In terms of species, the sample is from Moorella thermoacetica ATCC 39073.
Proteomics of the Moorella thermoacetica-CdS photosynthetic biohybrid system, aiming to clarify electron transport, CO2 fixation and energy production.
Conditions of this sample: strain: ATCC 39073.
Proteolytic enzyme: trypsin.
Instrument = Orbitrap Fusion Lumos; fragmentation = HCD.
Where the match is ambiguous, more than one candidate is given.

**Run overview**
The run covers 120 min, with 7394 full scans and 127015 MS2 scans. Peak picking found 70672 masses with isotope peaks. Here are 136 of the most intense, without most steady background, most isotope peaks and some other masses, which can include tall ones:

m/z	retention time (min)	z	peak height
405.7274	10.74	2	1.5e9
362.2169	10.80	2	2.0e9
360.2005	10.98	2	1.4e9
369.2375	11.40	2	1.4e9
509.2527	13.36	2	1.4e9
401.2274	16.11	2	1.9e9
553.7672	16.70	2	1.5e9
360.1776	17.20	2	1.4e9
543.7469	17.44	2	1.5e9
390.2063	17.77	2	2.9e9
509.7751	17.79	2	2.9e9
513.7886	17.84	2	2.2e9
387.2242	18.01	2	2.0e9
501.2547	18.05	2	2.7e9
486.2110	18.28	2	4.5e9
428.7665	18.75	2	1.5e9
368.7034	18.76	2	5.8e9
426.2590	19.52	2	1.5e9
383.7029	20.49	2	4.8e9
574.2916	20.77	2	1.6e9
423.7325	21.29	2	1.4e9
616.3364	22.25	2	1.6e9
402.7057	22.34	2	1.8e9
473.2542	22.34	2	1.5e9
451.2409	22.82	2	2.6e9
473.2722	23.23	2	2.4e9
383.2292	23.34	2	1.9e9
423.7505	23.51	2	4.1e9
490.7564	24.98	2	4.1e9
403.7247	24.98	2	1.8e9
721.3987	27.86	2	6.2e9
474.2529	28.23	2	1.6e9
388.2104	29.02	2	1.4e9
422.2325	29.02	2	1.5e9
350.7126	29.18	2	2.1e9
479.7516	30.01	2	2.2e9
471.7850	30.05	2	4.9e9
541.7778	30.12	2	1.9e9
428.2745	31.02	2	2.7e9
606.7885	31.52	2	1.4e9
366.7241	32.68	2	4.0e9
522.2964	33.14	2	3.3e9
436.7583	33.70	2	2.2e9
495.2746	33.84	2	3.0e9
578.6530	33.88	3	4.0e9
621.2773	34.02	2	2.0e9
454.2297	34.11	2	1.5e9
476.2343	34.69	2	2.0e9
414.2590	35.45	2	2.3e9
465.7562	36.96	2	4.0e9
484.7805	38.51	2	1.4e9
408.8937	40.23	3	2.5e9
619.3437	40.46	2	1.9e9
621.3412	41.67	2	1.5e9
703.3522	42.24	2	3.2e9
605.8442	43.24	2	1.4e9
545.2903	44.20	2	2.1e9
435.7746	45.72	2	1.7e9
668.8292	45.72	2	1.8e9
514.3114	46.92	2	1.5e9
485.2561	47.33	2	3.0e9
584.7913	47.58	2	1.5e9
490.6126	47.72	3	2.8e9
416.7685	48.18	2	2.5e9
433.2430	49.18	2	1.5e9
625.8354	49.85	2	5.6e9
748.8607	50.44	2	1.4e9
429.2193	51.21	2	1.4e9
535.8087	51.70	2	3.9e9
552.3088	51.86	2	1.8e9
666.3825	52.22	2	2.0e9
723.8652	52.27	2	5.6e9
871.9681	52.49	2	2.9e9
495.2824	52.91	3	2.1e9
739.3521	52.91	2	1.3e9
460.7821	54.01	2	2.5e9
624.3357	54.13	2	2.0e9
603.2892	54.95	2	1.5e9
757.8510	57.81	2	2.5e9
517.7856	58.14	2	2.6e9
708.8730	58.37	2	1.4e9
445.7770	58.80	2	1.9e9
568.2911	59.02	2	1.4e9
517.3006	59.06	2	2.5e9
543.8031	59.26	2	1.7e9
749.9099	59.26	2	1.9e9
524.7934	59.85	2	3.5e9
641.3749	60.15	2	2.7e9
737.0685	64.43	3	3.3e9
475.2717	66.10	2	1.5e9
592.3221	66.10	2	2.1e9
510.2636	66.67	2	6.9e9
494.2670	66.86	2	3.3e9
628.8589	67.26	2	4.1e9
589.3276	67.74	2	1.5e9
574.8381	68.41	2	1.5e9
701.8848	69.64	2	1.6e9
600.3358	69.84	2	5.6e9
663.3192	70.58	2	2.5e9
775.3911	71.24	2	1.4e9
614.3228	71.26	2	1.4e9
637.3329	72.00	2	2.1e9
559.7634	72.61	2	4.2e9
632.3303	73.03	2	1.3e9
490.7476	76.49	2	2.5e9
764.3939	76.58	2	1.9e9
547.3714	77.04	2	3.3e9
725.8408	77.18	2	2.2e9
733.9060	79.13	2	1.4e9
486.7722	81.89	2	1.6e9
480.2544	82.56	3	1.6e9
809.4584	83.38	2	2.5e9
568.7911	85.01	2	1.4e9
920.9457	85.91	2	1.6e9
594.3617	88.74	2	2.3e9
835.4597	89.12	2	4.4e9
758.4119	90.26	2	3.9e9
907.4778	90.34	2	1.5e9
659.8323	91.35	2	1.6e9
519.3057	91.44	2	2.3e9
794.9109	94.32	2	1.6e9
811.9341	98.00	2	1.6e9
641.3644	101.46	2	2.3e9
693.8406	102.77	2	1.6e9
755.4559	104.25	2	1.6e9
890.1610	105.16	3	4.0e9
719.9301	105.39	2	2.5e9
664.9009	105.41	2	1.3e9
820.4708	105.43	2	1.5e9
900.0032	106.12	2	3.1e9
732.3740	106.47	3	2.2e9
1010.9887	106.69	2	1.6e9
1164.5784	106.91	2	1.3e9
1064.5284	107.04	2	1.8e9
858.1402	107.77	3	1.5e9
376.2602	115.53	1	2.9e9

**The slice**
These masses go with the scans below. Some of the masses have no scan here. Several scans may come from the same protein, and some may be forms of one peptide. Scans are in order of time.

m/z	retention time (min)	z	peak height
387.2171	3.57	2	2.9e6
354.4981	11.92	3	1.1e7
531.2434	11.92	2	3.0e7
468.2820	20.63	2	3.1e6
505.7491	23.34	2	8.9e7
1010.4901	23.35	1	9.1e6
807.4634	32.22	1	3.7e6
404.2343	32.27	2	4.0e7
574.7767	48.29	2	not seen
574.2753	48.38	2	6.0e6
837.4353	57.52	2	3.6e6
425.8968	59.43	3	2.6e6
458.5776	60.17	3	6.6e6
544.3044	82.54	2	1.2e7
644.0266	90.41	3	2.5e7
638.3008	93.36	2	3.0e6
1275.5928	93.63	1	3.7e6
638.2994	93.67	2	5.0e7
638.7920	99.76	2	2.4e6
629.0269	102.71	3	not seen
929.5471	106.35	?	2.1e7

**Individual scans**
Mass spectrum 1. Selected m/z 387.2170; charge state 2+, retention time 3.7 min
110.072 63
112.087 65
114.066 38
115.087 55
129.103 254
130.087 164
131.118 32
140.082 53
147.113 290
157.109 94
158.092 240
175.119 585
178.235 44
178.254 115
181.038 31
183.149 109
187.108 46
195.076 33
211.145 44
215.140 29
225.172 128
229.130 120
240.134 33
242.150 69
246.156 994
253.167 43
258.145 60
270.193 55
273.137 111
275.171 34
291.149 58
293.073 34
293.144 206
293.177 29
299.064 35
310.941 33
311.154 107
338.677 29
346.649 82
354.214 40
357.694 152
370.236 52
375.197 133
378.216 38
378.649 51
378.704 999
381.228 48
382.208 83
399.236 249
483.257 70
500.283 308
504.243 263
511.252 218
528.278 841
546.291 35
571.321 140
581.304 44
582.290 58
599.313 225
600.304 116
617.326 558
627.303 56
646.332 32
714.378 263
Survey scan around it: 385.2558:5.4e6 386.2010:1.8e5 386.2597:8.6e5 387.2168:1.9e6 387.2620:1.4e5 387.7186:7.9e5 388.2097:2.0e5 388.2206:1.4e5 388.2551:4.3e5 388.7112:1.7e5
Proposed sequence: RLEGNGK (0.90)
Annotation: 147.113 y1+; 375.197 y4+; 504.243 y5+; 617.326 y6+; 270.193 b2+; 399.236 b3+; 129.103 y1-H2O+; 130.087 y1-NH3+; 187.108 y2-NH3+; 599.313 y6-H2O+; 600.304 y6-NH3+; 253.167 b2-NH3+; 381.228 b3-H2O+; 382.208 b3-NH3+; 378.216 p-H2O++; 378.704 p-NH3++; 112.087 imm. R-NH3

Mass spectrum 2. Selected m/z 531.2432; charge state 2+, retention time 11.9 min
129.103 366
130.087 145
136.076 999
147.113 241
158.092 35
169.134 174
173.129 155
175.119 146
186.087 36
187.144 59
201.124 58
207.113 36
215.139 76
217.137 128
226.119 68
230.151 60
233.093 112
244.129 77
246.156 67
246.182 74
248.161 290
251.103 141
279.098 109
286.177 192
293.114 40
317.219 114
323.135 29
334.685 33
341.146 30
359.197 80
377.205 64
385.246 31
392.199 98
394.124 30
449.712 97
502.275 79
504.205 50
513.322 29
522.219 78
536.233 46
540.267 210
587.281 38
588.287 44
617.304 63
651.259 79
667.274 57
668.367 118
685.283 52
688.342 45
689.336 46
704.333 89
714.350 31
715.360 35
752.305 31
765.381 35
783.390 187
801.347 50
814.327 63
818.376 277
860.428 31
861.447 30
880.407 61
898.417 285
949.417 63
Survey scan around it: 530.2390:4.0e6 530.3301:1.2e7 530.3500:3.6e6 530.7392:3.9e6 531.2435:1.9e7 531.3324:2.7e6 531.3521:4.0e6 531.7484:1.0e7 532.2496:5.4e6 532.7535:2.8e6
Proposed sequence: YDDKYETK (0.99)
Annotation: 147.113 y1+; 248.161 y2+; 377.205 y3+; 540.267 y4+; 668.367 y5+; 334.685 y5++; 783.390 y6+; 392.199 y6++; 898.417 y7+; 449.712 y7++; 279.098 b2+; 394.124 b3+; 522.219 b4+; 685.283 b5+; 814.327 b6+; 129.103 y1-H2O+; 130.087 y1-NH3+; 230.151 y2-H2O+; 359.197 y3-H2O+; 765.381 y6-H2O+; 880.407 y7-H2O+; 504.205 b4-H2O+; 667.274 b5-H2O+; 251.103 a2+; 244.129 int. DK; 293.114 int. YE; 536.233 int. DKYE; 136.076 imm. Y

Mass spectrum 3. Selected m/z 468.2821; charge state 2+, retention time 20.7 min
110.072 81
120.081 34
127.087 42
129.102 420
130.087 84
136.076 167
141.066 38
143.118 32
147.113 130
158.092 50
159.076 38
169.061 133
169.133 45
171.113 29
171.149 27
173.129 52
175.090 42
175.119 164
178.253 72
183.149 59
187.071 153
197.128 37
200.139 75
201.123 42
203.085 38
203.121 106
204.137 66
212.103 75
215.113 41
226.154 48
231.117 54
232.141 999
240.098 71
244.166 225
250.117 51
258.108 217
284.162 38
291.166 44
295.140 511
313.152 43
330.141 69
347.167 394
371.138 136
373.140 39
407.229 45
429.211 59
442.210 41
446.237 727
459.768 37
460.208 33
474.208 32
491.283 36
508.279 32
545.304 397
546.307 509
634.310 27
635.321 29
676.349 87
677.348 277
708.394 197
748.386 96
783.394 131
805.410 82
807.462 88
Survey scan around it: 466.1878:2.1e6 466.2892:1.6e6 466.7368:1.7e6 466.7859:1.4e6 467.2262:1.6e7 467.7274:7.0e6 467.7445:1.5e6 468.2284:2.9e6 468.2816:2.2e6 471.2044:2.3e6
Proposed sequence: KVSLTYPK (0.90)
Annotation: 147.113 y1+; 244.166 y2+; 407.229 y3+; 508.279 y4+; 708.394 y6+; 807.462 y7+; 129.102 y1-H2O+; 130.087 y1-NH3+; 226.154 y2-H2O+; 459.768 p-NH3++; 136.076 imm. Y

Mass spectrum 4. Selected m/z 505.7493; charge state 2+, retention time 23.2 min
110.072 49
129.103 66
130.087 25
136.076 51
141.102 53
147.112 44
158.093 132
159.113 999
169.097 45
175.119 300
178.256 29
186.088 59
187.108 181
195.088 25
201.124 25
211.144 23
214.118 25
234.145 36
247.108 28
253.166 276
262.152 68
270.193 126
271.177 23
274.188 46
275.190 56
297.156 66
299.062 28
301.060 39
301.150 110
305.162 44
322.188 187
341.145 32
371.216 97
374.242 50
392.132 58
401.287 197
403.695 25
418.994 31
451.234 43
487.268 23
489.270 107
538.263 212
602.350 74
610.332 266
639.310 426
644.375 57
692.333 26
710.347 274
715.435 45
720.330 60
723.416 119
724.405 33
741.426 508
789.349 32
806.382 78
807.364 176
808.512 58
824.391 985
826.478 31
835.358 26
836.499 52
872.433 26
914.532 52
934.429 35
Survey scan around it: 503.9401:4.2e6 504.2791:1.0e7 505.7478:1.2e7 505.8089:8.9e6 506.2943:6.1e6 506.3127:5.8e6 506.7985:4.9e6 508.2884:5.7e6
Proposed sequence: SVNATSEFR (0.99)
Annotation: 175.119 y1+; 322.188 y2+; 451.234 y3+; 538.263 y4+; 639.310 y5+; 710.347 y6+; 824.391 y7+; 187.108 b2+; 301.150 b3+; 158.093 y1-NH3+; 305.162 y2-NH3+; 692.333 y6-H2O+; 806.382 y7-H2O+; 807.364 y7-NH3+; 403.695 y7-H2O++; 169.097 b2-H2O+; 159.113 a2+; 186.088 int. NA; 214.118 int. VN

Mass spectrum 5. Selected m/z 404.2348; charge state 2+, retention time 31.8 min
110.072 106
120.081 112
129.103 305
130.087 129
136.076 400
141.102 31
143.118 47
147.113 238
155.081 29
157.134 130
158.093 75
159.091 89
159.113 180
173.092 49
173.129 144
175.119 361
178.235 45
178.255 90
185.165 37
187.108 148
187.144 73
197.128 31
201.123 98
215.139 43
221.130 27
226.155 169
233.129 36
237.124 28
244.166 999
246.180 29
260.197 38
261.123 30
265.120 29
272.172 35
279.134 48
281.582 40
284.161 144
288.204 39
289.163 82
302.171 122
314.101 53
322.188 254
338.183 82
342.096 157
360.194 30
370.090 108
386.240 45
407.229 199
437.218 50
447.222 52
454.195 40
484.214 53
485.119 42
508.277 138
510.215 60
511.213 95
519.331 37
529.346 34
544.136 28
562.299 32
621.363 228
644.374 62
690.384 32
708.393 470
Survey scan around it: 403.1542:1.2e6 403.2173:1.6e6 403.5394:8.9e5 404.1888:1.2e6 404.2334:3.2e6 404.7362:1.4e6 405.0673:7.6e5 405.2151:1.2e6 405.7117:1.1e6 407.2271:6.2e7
Against scan 3, this peptide measures about 128.09 Da lighter. Shared peaks include that scan's y1+, y2+, y3+, y4+ and y6+.
Proposed sequence: VSLTYPK (0.99)
Annotation: 147.113 y1+; 244.166 y2+; 407.229 y3+; 508.277 y4+; 621.363 y5+; 708.393 y6+; 187.108 b2+; 129.103 y1-H2O+; 130.087 y1-NH3+; 226.155 y2-H2O+; 690.384 y6-H2O+; 159.113 a2+; 173.129 int. SL-CO; 187.144 int. LT-CO; 197.128 int. LT-H2O; 201.123 int. SL; 215.139 int. LT; 233.129 int. YP-CO; 237.124 int. TY-CO; 261.123 int. YP; 265.120 int. TY; 284.161 int. SLT-H2O; 302.171 int. SLT; 136.076 imm. Y

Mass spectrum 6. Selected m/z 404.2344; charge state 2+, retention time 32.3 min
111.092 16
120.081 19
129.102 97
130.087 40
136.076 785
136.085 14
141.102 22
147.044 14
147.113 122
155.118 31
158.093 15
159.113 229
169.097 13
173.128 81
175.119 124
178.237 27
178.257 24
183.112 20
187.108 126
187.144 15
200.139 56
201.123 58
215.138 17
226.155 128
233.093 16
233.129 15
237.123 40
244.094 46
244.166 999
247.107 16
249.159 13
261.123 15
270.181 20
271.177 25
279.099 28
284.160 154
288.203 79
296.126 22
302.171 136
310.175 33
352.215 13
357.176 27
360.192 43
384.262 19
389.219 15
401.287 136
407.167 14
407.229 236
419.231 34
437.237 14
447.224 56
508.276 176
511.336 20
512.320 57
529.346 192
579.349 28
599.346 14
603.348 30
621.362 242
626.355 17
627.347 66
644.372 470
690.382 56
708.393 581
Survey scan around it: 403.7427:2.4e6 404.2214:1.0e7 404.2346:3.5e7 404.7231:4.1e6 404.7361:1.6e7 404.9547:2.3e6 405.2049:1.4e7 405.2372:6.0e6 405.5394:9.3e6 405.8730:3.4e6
The same precursor as scan 5 and at about the same time. Shared peaks include scan 5's b2+, y1+, y2+, y3+, y4+, y5+ and y6+.
Proposed sequence: VSLTYPK (0.99)
Annotation: 147.113 y1+; 244.166 y2+; 407.229 y3+; 508.276 y4+; 621.362 y5+; 708.393 y6+; 187.108 b2+; 129.102 y1-H2O+; 130.087 y1-NH3+; 226.155 y2-H2O+; 389.219 y3-H2O+; 603.348 y5-H2O+; 690.382 y6-H2O+; 169.097 b2-H2O+; 159.113 a2+; 173.128 int. SL-CO; 183.112 int. SL-H2O; 187.144 int. LT-CO; 201.123 int. SL; 215.138 int. LT; 233.129 int. YP-CO; 261.123 int. YP; 284.160 int. SLT-H2O; 302.171 int. SLT; 136.076 imm. Y

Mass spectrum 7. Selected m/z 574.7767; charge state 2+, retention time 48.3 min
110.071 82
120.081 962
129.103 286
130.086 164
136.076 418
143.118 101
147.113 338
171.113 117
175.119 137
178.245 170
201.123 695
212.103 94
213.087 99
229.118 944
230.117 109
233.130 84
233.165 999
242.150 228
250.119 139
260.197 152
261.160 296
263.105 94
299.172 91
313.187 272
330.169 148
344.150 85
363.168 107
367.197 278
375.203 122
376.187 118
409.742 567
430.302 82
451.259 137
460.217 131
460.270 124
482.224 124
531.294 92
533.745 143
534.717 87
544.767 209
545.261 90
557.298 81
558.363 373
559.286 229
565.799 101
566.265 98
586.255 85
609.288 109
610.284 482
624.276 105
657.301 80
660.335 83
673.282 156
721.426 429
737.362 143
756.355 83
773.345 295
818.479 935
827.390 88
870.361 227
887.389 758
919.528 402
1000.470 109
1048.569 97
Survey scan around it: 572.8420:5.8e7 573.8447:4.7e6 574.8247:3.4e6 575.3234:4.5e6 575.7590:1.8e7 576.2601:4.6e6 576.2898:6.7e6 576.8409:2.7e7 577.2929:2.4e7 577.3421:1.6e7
Proposed sequence: FLNYGADGYK picked at isotope +1 (0.99)
Annotation: 147.113 y1+; 367.197 y3+; 482.224 y4+; 610.284 y6+; 773.345 y7+; 887.389 y8+; 1000.470 y9+; 261.160 b2+; 375.203 b3+; 129.103 y1-H2O+; 130.086 y1-NH3+; 870.361 y8-NH3+; 233.165 a2+; 120.081 imm. F; 136.076 imm. Y

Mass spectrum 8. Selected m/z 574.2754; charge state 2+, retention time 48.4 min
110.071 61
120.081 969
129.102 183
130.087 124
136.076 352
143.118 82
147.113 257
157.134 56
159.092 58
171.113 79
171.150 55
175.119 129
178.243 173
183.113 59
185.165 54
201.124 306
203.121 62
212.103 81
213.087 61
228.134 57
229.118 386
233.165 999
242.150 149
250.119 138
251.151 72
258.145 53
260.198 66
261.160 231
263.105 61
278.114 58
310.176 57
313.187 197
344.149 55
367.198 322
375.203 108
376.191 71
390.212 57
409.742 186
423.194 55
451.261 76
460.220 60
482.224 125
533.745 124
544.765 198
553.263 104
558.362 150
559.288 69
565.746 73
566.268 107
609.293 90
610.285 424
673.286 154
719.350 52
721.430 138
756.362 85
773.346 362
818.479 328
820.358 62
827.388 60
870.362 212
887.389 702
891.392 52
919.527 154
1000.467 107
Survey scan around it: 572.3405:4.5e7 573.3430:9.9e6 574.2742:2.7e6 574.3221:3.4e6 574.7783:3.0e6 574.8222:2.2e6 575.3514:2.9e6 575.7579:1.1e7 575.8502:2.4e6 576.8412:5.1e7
Proposed sequence: FLNYGADGYK (0.99)
Annotation: 147.113 y1+; 310.176 y2+; 367.198 y3+; 482.224 y4+; 553.263 y5+; 610.285 y6+; 773.346 y7+; 887.389 y8+; 1000.467 y9+; 261.160 b2+; 375.203 b3+; 129.102 y1-H2O+; 130.087 y1-NH3+; 870.362 y8-NH3+; 820.358 b8-H2O+; 233.165 a2+; 228.134 int. LN; 250.119 int. NY-CO; 278.114 int. NY; 120.081 imm. F; 136.076 imm. Y
Probably co-isolated: VETPYGAAVLK/2 at m/z 574.32, with 229.118 b2+; 260.198 y2+; 558.362 y6+; 721.430 y7+; 818.479 y8+; 919.527 y9+

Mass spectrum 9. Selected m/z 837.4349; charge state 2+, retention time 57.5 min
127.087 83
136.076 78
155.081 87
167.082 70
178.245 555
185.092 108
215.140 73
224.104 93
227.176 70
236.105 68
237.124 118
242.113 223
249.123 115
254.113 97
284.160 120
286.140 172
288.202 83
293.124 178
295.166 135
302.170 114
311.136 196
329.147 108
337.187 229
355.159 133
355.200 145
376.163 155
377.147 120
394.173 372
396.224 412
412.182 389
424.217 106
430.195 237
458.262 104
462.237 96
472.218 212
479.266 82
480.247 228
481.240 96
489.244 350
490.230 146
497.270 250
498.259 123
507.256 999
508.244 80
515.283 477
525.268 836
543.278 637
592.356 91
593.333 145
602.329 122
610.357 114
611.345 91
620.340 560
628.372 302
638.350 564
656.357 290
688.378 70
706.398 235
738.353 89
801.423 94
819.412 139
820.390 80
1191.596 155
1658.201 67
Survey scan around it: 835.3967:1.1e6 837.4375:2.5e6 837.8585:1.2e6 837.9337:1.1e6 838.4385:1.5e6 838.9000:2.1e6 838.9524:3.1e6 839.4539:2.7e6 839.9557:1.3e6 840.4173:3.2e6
Proposed sequence: unknown

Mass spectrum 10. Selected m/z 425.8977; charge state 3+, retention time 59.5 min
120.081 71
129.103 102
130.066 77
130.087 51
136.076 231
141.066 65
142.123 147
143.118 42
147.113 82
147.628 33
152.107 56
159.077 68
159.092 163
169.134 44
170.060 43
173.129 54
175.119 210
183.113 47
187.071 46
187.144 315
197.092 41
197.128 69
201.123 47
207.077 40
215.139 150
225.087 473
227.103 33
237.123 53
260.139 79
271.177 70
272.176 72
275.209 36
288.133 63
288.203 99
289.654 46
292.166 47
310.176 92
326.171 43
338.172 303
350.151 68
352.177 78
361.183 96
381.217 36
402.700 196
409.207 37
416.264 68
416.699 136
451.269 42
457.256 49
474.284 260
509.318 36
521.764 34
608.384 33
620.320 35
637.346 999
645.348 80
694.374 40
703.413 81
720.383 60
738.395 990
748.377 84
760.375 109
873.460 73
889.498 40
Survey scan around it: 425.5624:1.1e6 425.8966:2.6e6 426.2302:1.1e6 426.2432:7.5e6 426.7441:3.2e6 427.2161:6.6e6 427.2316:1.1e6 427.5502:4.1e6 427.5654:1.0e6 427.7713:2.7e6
Proposed sequence: GEVTWWEIKK (0.90)
Annotation: 147.113 y1+; 275.209 y2+; 703.413 y5+; 889.498 y6+; 187.071 b2+; 129.103 y1-H2O+; 130.087 y1-NH3+; 159.077 a2+; 159.092 imm. W

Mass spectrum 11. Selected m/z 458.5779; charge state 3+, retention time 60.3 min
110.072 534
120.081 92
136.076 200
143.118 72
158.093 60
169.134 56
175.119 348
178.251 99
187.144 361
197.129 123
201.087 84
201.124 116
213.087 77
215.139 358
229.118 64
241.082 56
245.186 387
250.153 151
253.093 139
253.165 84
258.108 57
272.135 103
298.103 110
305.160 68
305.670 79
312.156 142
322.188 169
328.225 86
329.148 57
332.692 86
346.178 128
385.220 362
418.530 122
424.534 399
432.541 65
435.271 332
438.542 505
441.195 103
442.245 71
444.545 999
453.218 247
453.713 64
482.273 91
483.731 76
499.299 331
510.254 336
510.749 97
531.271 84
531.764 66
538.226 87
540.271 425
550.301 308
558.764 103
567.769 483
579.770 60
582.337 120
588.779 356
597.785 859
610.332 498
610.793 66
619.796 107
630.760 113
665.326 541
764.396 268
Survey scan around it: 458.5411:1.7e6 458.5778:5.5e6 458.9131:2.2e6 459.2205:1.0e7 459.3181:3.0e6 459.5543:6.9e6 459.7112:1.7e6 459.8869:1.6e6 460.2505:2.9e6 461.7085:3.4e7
Proposed sequence: LRDPQVDDLFR (0.99)
Annotation: 175.119 y1+; 322.188 y2+; 435.271 y3+; 550.301 y4+; 665.326 y5+; 764.396 y6+; 385.220 b3+; 482.273 b4+; 610.332 b5+; 305.670 b5++; 158.093 y1-NH3+; 305.160 y2-NH3+; 253.165 b2-NH3+; 582.337 a5+; 120.081 imm. F

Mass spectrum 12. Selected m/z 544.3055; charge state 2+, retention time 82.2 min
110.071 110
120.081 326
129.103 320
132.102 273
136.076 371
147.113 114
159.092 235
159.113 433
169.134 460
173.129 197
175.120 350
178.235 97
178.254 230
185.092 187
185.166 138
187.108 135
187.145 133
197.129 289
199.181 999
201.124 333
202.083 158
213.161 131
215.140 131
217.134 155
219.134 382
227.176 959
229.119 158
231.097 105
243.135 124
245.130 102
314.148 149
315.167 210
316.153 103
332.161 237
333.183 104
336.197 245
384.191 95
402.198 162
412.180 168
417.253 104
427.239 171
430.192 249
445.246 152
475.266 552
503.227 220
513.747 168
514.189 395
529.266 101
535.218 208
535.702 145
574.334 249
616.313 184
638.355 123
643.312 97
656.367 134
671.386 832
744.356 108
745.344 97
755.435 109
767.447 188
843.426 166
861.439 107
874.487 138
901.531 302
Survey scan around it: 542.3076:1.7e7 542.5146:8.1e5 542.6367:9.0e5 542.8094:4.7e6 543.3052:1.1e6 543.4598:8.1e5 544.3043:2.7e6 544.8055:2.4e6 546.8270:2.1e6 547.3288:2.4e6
Proposed sequence: LLVN(deam)GTGVNSL (0.90)
Annotation: 132.102 y1+; 219.134 y2+; 333.183 y3+; 861.439 y9+; 227.176 b2+; 656.367 b7+; 755.435 b8+; 201.124 y2-H2O+; 315.167 y3-H2O+; 316.153 y3-NH3+; 744.356 y8-H2O+; 745.344 y8-NH3+; 843.426 y9-H2O+; 638.355 b7-H2O+; 199.181 a2+

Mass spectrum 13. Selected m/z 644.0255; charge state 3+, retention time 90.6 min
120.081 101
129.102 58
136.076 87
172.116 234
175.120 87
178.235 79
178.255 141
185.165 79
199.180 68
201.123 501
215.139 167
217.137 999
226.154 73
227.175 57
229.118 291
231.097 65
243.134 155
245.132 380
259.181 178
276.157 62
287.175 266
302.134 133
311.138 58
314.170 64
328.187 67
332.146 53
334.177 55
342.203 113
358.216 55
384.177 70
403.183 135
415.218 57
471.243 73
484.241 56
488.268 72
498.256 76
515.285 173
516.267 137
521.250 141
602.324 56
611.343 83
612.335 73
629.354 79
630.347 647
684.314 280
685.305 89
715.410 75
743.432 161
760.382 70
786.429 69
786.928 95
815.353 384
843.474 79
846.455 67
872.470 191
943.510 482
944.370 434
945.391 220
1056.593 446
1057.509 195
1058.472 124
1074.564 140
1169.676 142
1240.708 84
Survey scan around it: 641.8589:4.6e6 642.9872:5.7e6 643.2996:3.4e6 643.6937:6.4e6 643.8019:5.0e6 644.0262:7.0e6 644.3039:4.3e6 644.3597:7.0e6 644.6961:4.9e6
Proposed sequence: no peptide assigned
A peptide near this m/z would explain some peaks: DIIEMYMNTR/2 at m/z 643.30, with 175.120 y1+; 229.118 b2+; 342.203 b3+; 471.243 b4+; 521.250 y4+; 684.314 y5+; 815.353 y6+

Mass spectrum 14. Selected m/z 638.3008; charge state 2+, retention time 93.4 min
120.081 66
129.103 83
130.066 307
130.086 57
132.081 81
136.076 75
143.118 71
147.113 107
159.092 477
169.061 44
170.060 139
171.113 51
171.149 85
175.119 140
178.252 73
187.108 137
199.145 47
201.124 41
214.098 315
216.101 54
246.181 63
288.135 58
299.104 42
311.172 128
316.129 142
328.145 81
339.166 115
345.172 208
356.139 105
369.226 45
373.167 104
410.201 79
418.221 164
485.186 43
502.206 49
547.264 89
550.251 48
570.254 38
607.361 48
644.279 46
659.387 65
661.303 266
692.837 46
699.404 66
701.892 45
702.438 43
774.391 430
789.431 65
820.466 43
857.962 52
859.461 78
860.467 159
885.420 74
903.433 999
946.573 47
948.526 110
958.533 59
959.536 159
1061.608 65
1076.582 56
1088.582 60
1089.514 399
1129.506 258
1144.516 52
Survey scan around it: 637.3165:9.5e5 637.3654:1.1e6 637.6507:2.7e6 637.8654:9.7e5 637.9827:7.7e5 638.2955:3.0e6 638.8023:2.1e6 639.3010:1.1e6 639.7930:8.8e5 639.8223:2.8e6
Proposed sequence: WWELNEGWR (0.99)
Annotation: 175.119 y1+; 418.221 y3+; 547.264 y4+; 661.303 y5+; 774.391 y6+; 903.433 y7+; 1089.514 y8+; 373.167 b2+; 502.206 b3+; 644.279 y5-NH3+; 885.420 y7-H2O+; 345.172 a2+; 288.135 int. WE-CO; 316.129 int. WE; 159.092 imm. W

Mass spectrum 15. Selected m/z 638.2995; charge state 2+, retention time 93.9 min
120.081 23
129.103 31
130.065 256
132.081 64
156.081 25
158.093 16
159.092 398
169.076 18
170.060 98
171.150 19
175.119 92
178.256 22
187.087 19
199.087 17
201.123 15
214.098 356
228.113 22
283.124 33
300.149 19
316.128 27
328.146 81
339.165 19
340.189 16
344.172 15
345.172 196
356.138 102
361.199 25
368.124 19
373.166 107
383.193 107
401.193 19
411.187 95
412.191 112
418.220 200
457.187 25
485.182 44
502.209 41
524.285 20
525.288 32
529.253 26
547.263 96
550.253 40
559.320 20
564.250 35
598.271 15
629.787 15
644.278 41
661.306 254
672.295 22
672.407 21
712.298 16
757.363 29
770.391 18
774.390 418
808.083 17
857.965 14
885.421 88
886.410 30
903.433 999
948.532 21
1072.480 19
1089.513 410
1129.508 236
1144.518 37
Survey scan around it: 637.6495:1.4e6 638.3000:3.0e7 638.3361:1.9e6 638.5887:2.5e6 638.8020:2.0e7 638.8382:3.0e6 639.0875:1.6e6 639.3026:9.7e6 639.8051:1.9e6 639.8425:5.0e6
The same precursor as scan 14 and at about the same time. Recurring here: scan 14's b3+, y1+, y3+, y4+, y5+, y6+, y7+ and y8+.
Proposed sequence: WWELNEGWR (0.99)
Annotation: 175.119 y1+; 361.199 y2+; 418.220 y3+; 547.263 y4+; 661.306 y5+; 774.390 y6+; 903.433 y7+; 1089.513 y8+; 373.166 b2+; 502.209 b3+; 158.093 y1-NH3+; 344.172 y2-NH3+; 401.193 y3-NH3+; 529.253 y4-H2O+; 644.278 y5-NH3+; 757.363 y6-NH3+; 885.421 y7-H2O+; 886.410 y7-NH3+; 1072.480 y8-NH3+; 345.172 a2+; 629.787 p-NH3++; 316.128 int. WE; 159.092 imm. W

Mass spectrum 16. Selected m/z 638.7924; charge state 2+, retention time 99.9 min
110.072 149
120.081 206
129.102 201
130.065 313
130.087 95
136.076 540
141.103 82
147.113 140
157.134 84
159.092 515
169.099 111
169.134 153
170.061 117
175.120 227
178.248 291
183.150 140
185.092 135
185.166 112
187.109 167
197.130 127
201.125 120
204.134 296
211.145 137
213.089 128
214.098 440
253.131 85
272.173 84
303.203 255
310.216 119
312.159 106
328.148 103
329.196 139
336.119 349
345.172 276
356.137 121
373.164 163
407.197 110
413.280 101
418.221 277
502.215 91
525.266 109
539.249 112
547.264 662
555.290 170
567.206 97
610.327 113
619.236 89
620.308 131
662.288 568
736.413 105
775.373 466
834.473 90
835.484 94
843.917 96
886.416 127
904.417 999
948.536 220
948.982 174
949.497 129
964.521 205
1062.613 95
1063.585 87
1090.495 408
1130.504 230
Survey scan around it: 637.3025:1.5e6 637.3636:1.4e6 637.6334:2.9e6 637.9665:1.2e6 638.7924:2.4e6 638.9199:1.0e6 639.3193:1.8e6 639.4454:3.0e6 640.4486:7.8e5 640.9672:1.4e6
Against scan 14, this peptide measures about 0.98 Da heavier. Recurring here: scan 14's b2+, b3+, y1+, y3+ and y4+. Shifted by that mass: that scan's y5+ to 662.288, y6+ to 775.373, y7+ to 904.417, y8+ to 1090.495.
Proposed sequence: WWELN(deam)EGWR (0.99)
Annotation: 175.120 y1+; 418.221 y3+; 547.264 y4+; 662.288 y5+; 775.373 y6+; 904.417 y7+; 1090.495 y8+; 373.164 b2+; 502.215 b3+; 886.416 y7-H2O+; 345.172 a2+; 159.092 imm. W

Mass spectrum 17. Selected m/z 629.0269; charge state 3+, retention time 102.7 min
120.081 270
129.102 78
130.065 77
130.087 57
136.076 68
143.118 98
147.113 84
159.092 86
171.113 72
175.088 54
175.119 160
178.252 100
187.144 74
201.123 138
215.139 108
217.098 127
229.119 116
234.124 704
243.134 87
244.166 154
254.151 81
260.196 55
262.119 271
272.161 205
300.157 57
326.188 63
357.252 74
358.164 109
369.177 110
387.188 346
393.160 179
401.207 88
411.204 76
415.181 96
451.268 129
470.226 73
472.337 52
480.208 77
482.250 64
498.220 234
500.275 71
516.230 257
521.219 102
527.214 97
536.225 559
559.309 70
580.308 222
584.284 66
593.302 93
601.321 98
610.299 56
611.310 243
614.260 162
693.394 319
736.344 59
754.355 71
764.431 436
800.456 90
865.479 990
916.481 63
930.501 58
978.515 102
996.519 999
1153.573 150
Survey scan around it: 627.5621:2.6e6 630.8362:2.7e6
Proposed sequence: unknown

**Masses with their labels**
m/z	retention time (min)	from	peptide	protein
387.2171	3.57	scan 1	RLEGNGK	Trp repressor (Q2RGV5)
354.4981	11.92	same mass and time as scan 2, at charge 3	YDDKYETK	Uncharacterized protein (Q2RLN4)
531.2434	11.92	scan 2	YDDKYETK	Uncharacterized protein (Q2RLN4)
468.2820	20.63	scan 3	KVSLTYPK	Uncharacterized protein (Q2RLN4)
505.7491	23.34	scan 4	SVNATSEFR	Uncharacterized protein (Q2RLN4)
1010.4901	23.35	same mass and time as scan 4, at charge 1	SVNATSEFR	Uncharacterized protein (Q2RLN4)
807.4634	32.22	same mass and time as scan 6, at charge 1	VSLTYPK	Uncharacterized protein (Q2RLN4)
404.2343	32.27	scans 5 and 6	VSLTYPK	Uncharacterized protein (Q2RLN4)
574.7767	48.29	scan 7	FLNYGADGYK picked at isotope +1	Trp repressor (Q2RGV5)
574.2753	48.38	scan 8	FLNYGADGYK	Trp repressor (Q2RGV5)
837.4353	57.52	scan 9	unknown	-
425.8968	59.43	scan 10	GEVTWWEIKK	Uncharacterized protein (Q2RLN4)
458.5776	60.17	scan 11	LRDPQVDDLFR	Trp repressor (Q2RGV5)
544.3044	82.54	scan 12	LLVN(deam)GTGVNSL	Uncharacterized protein (Q2RLN4)
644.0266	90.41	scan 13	unknown	-
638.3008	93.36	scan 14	WWELNEGWR	Uncharacterized protein (Q2RLN4)
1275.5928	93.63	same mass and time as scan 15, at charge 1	WWELNEGWR	Uncharacterized protein (Q2RLN4)
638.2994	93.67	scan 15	WWELNEGWR	Uncharacterized protein (Q2RLN4)
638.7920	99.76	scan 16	WWELN(deam)EGWR	Uncharacterized protein (Q2RLN4)
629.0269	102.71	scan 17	unknown	-
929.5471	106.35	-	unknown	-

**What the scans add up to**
- Scans 1, 7, 8 and 11: 3 peptides of Trp repressor (Moth_2038, Q2RGV5). These scans cover residues 6-16, 79-88 and 93-99 of its 99 residues.
- Scans 2, 3, 4, 5, 6, 10, 12, 14, 15 and 16: 7 peptides of Uncharacterized protein (Moth_0321, Q2RLN4). These scans cover residues 552-568, 602-610, 649-665 and 671-681 of its 681 residues.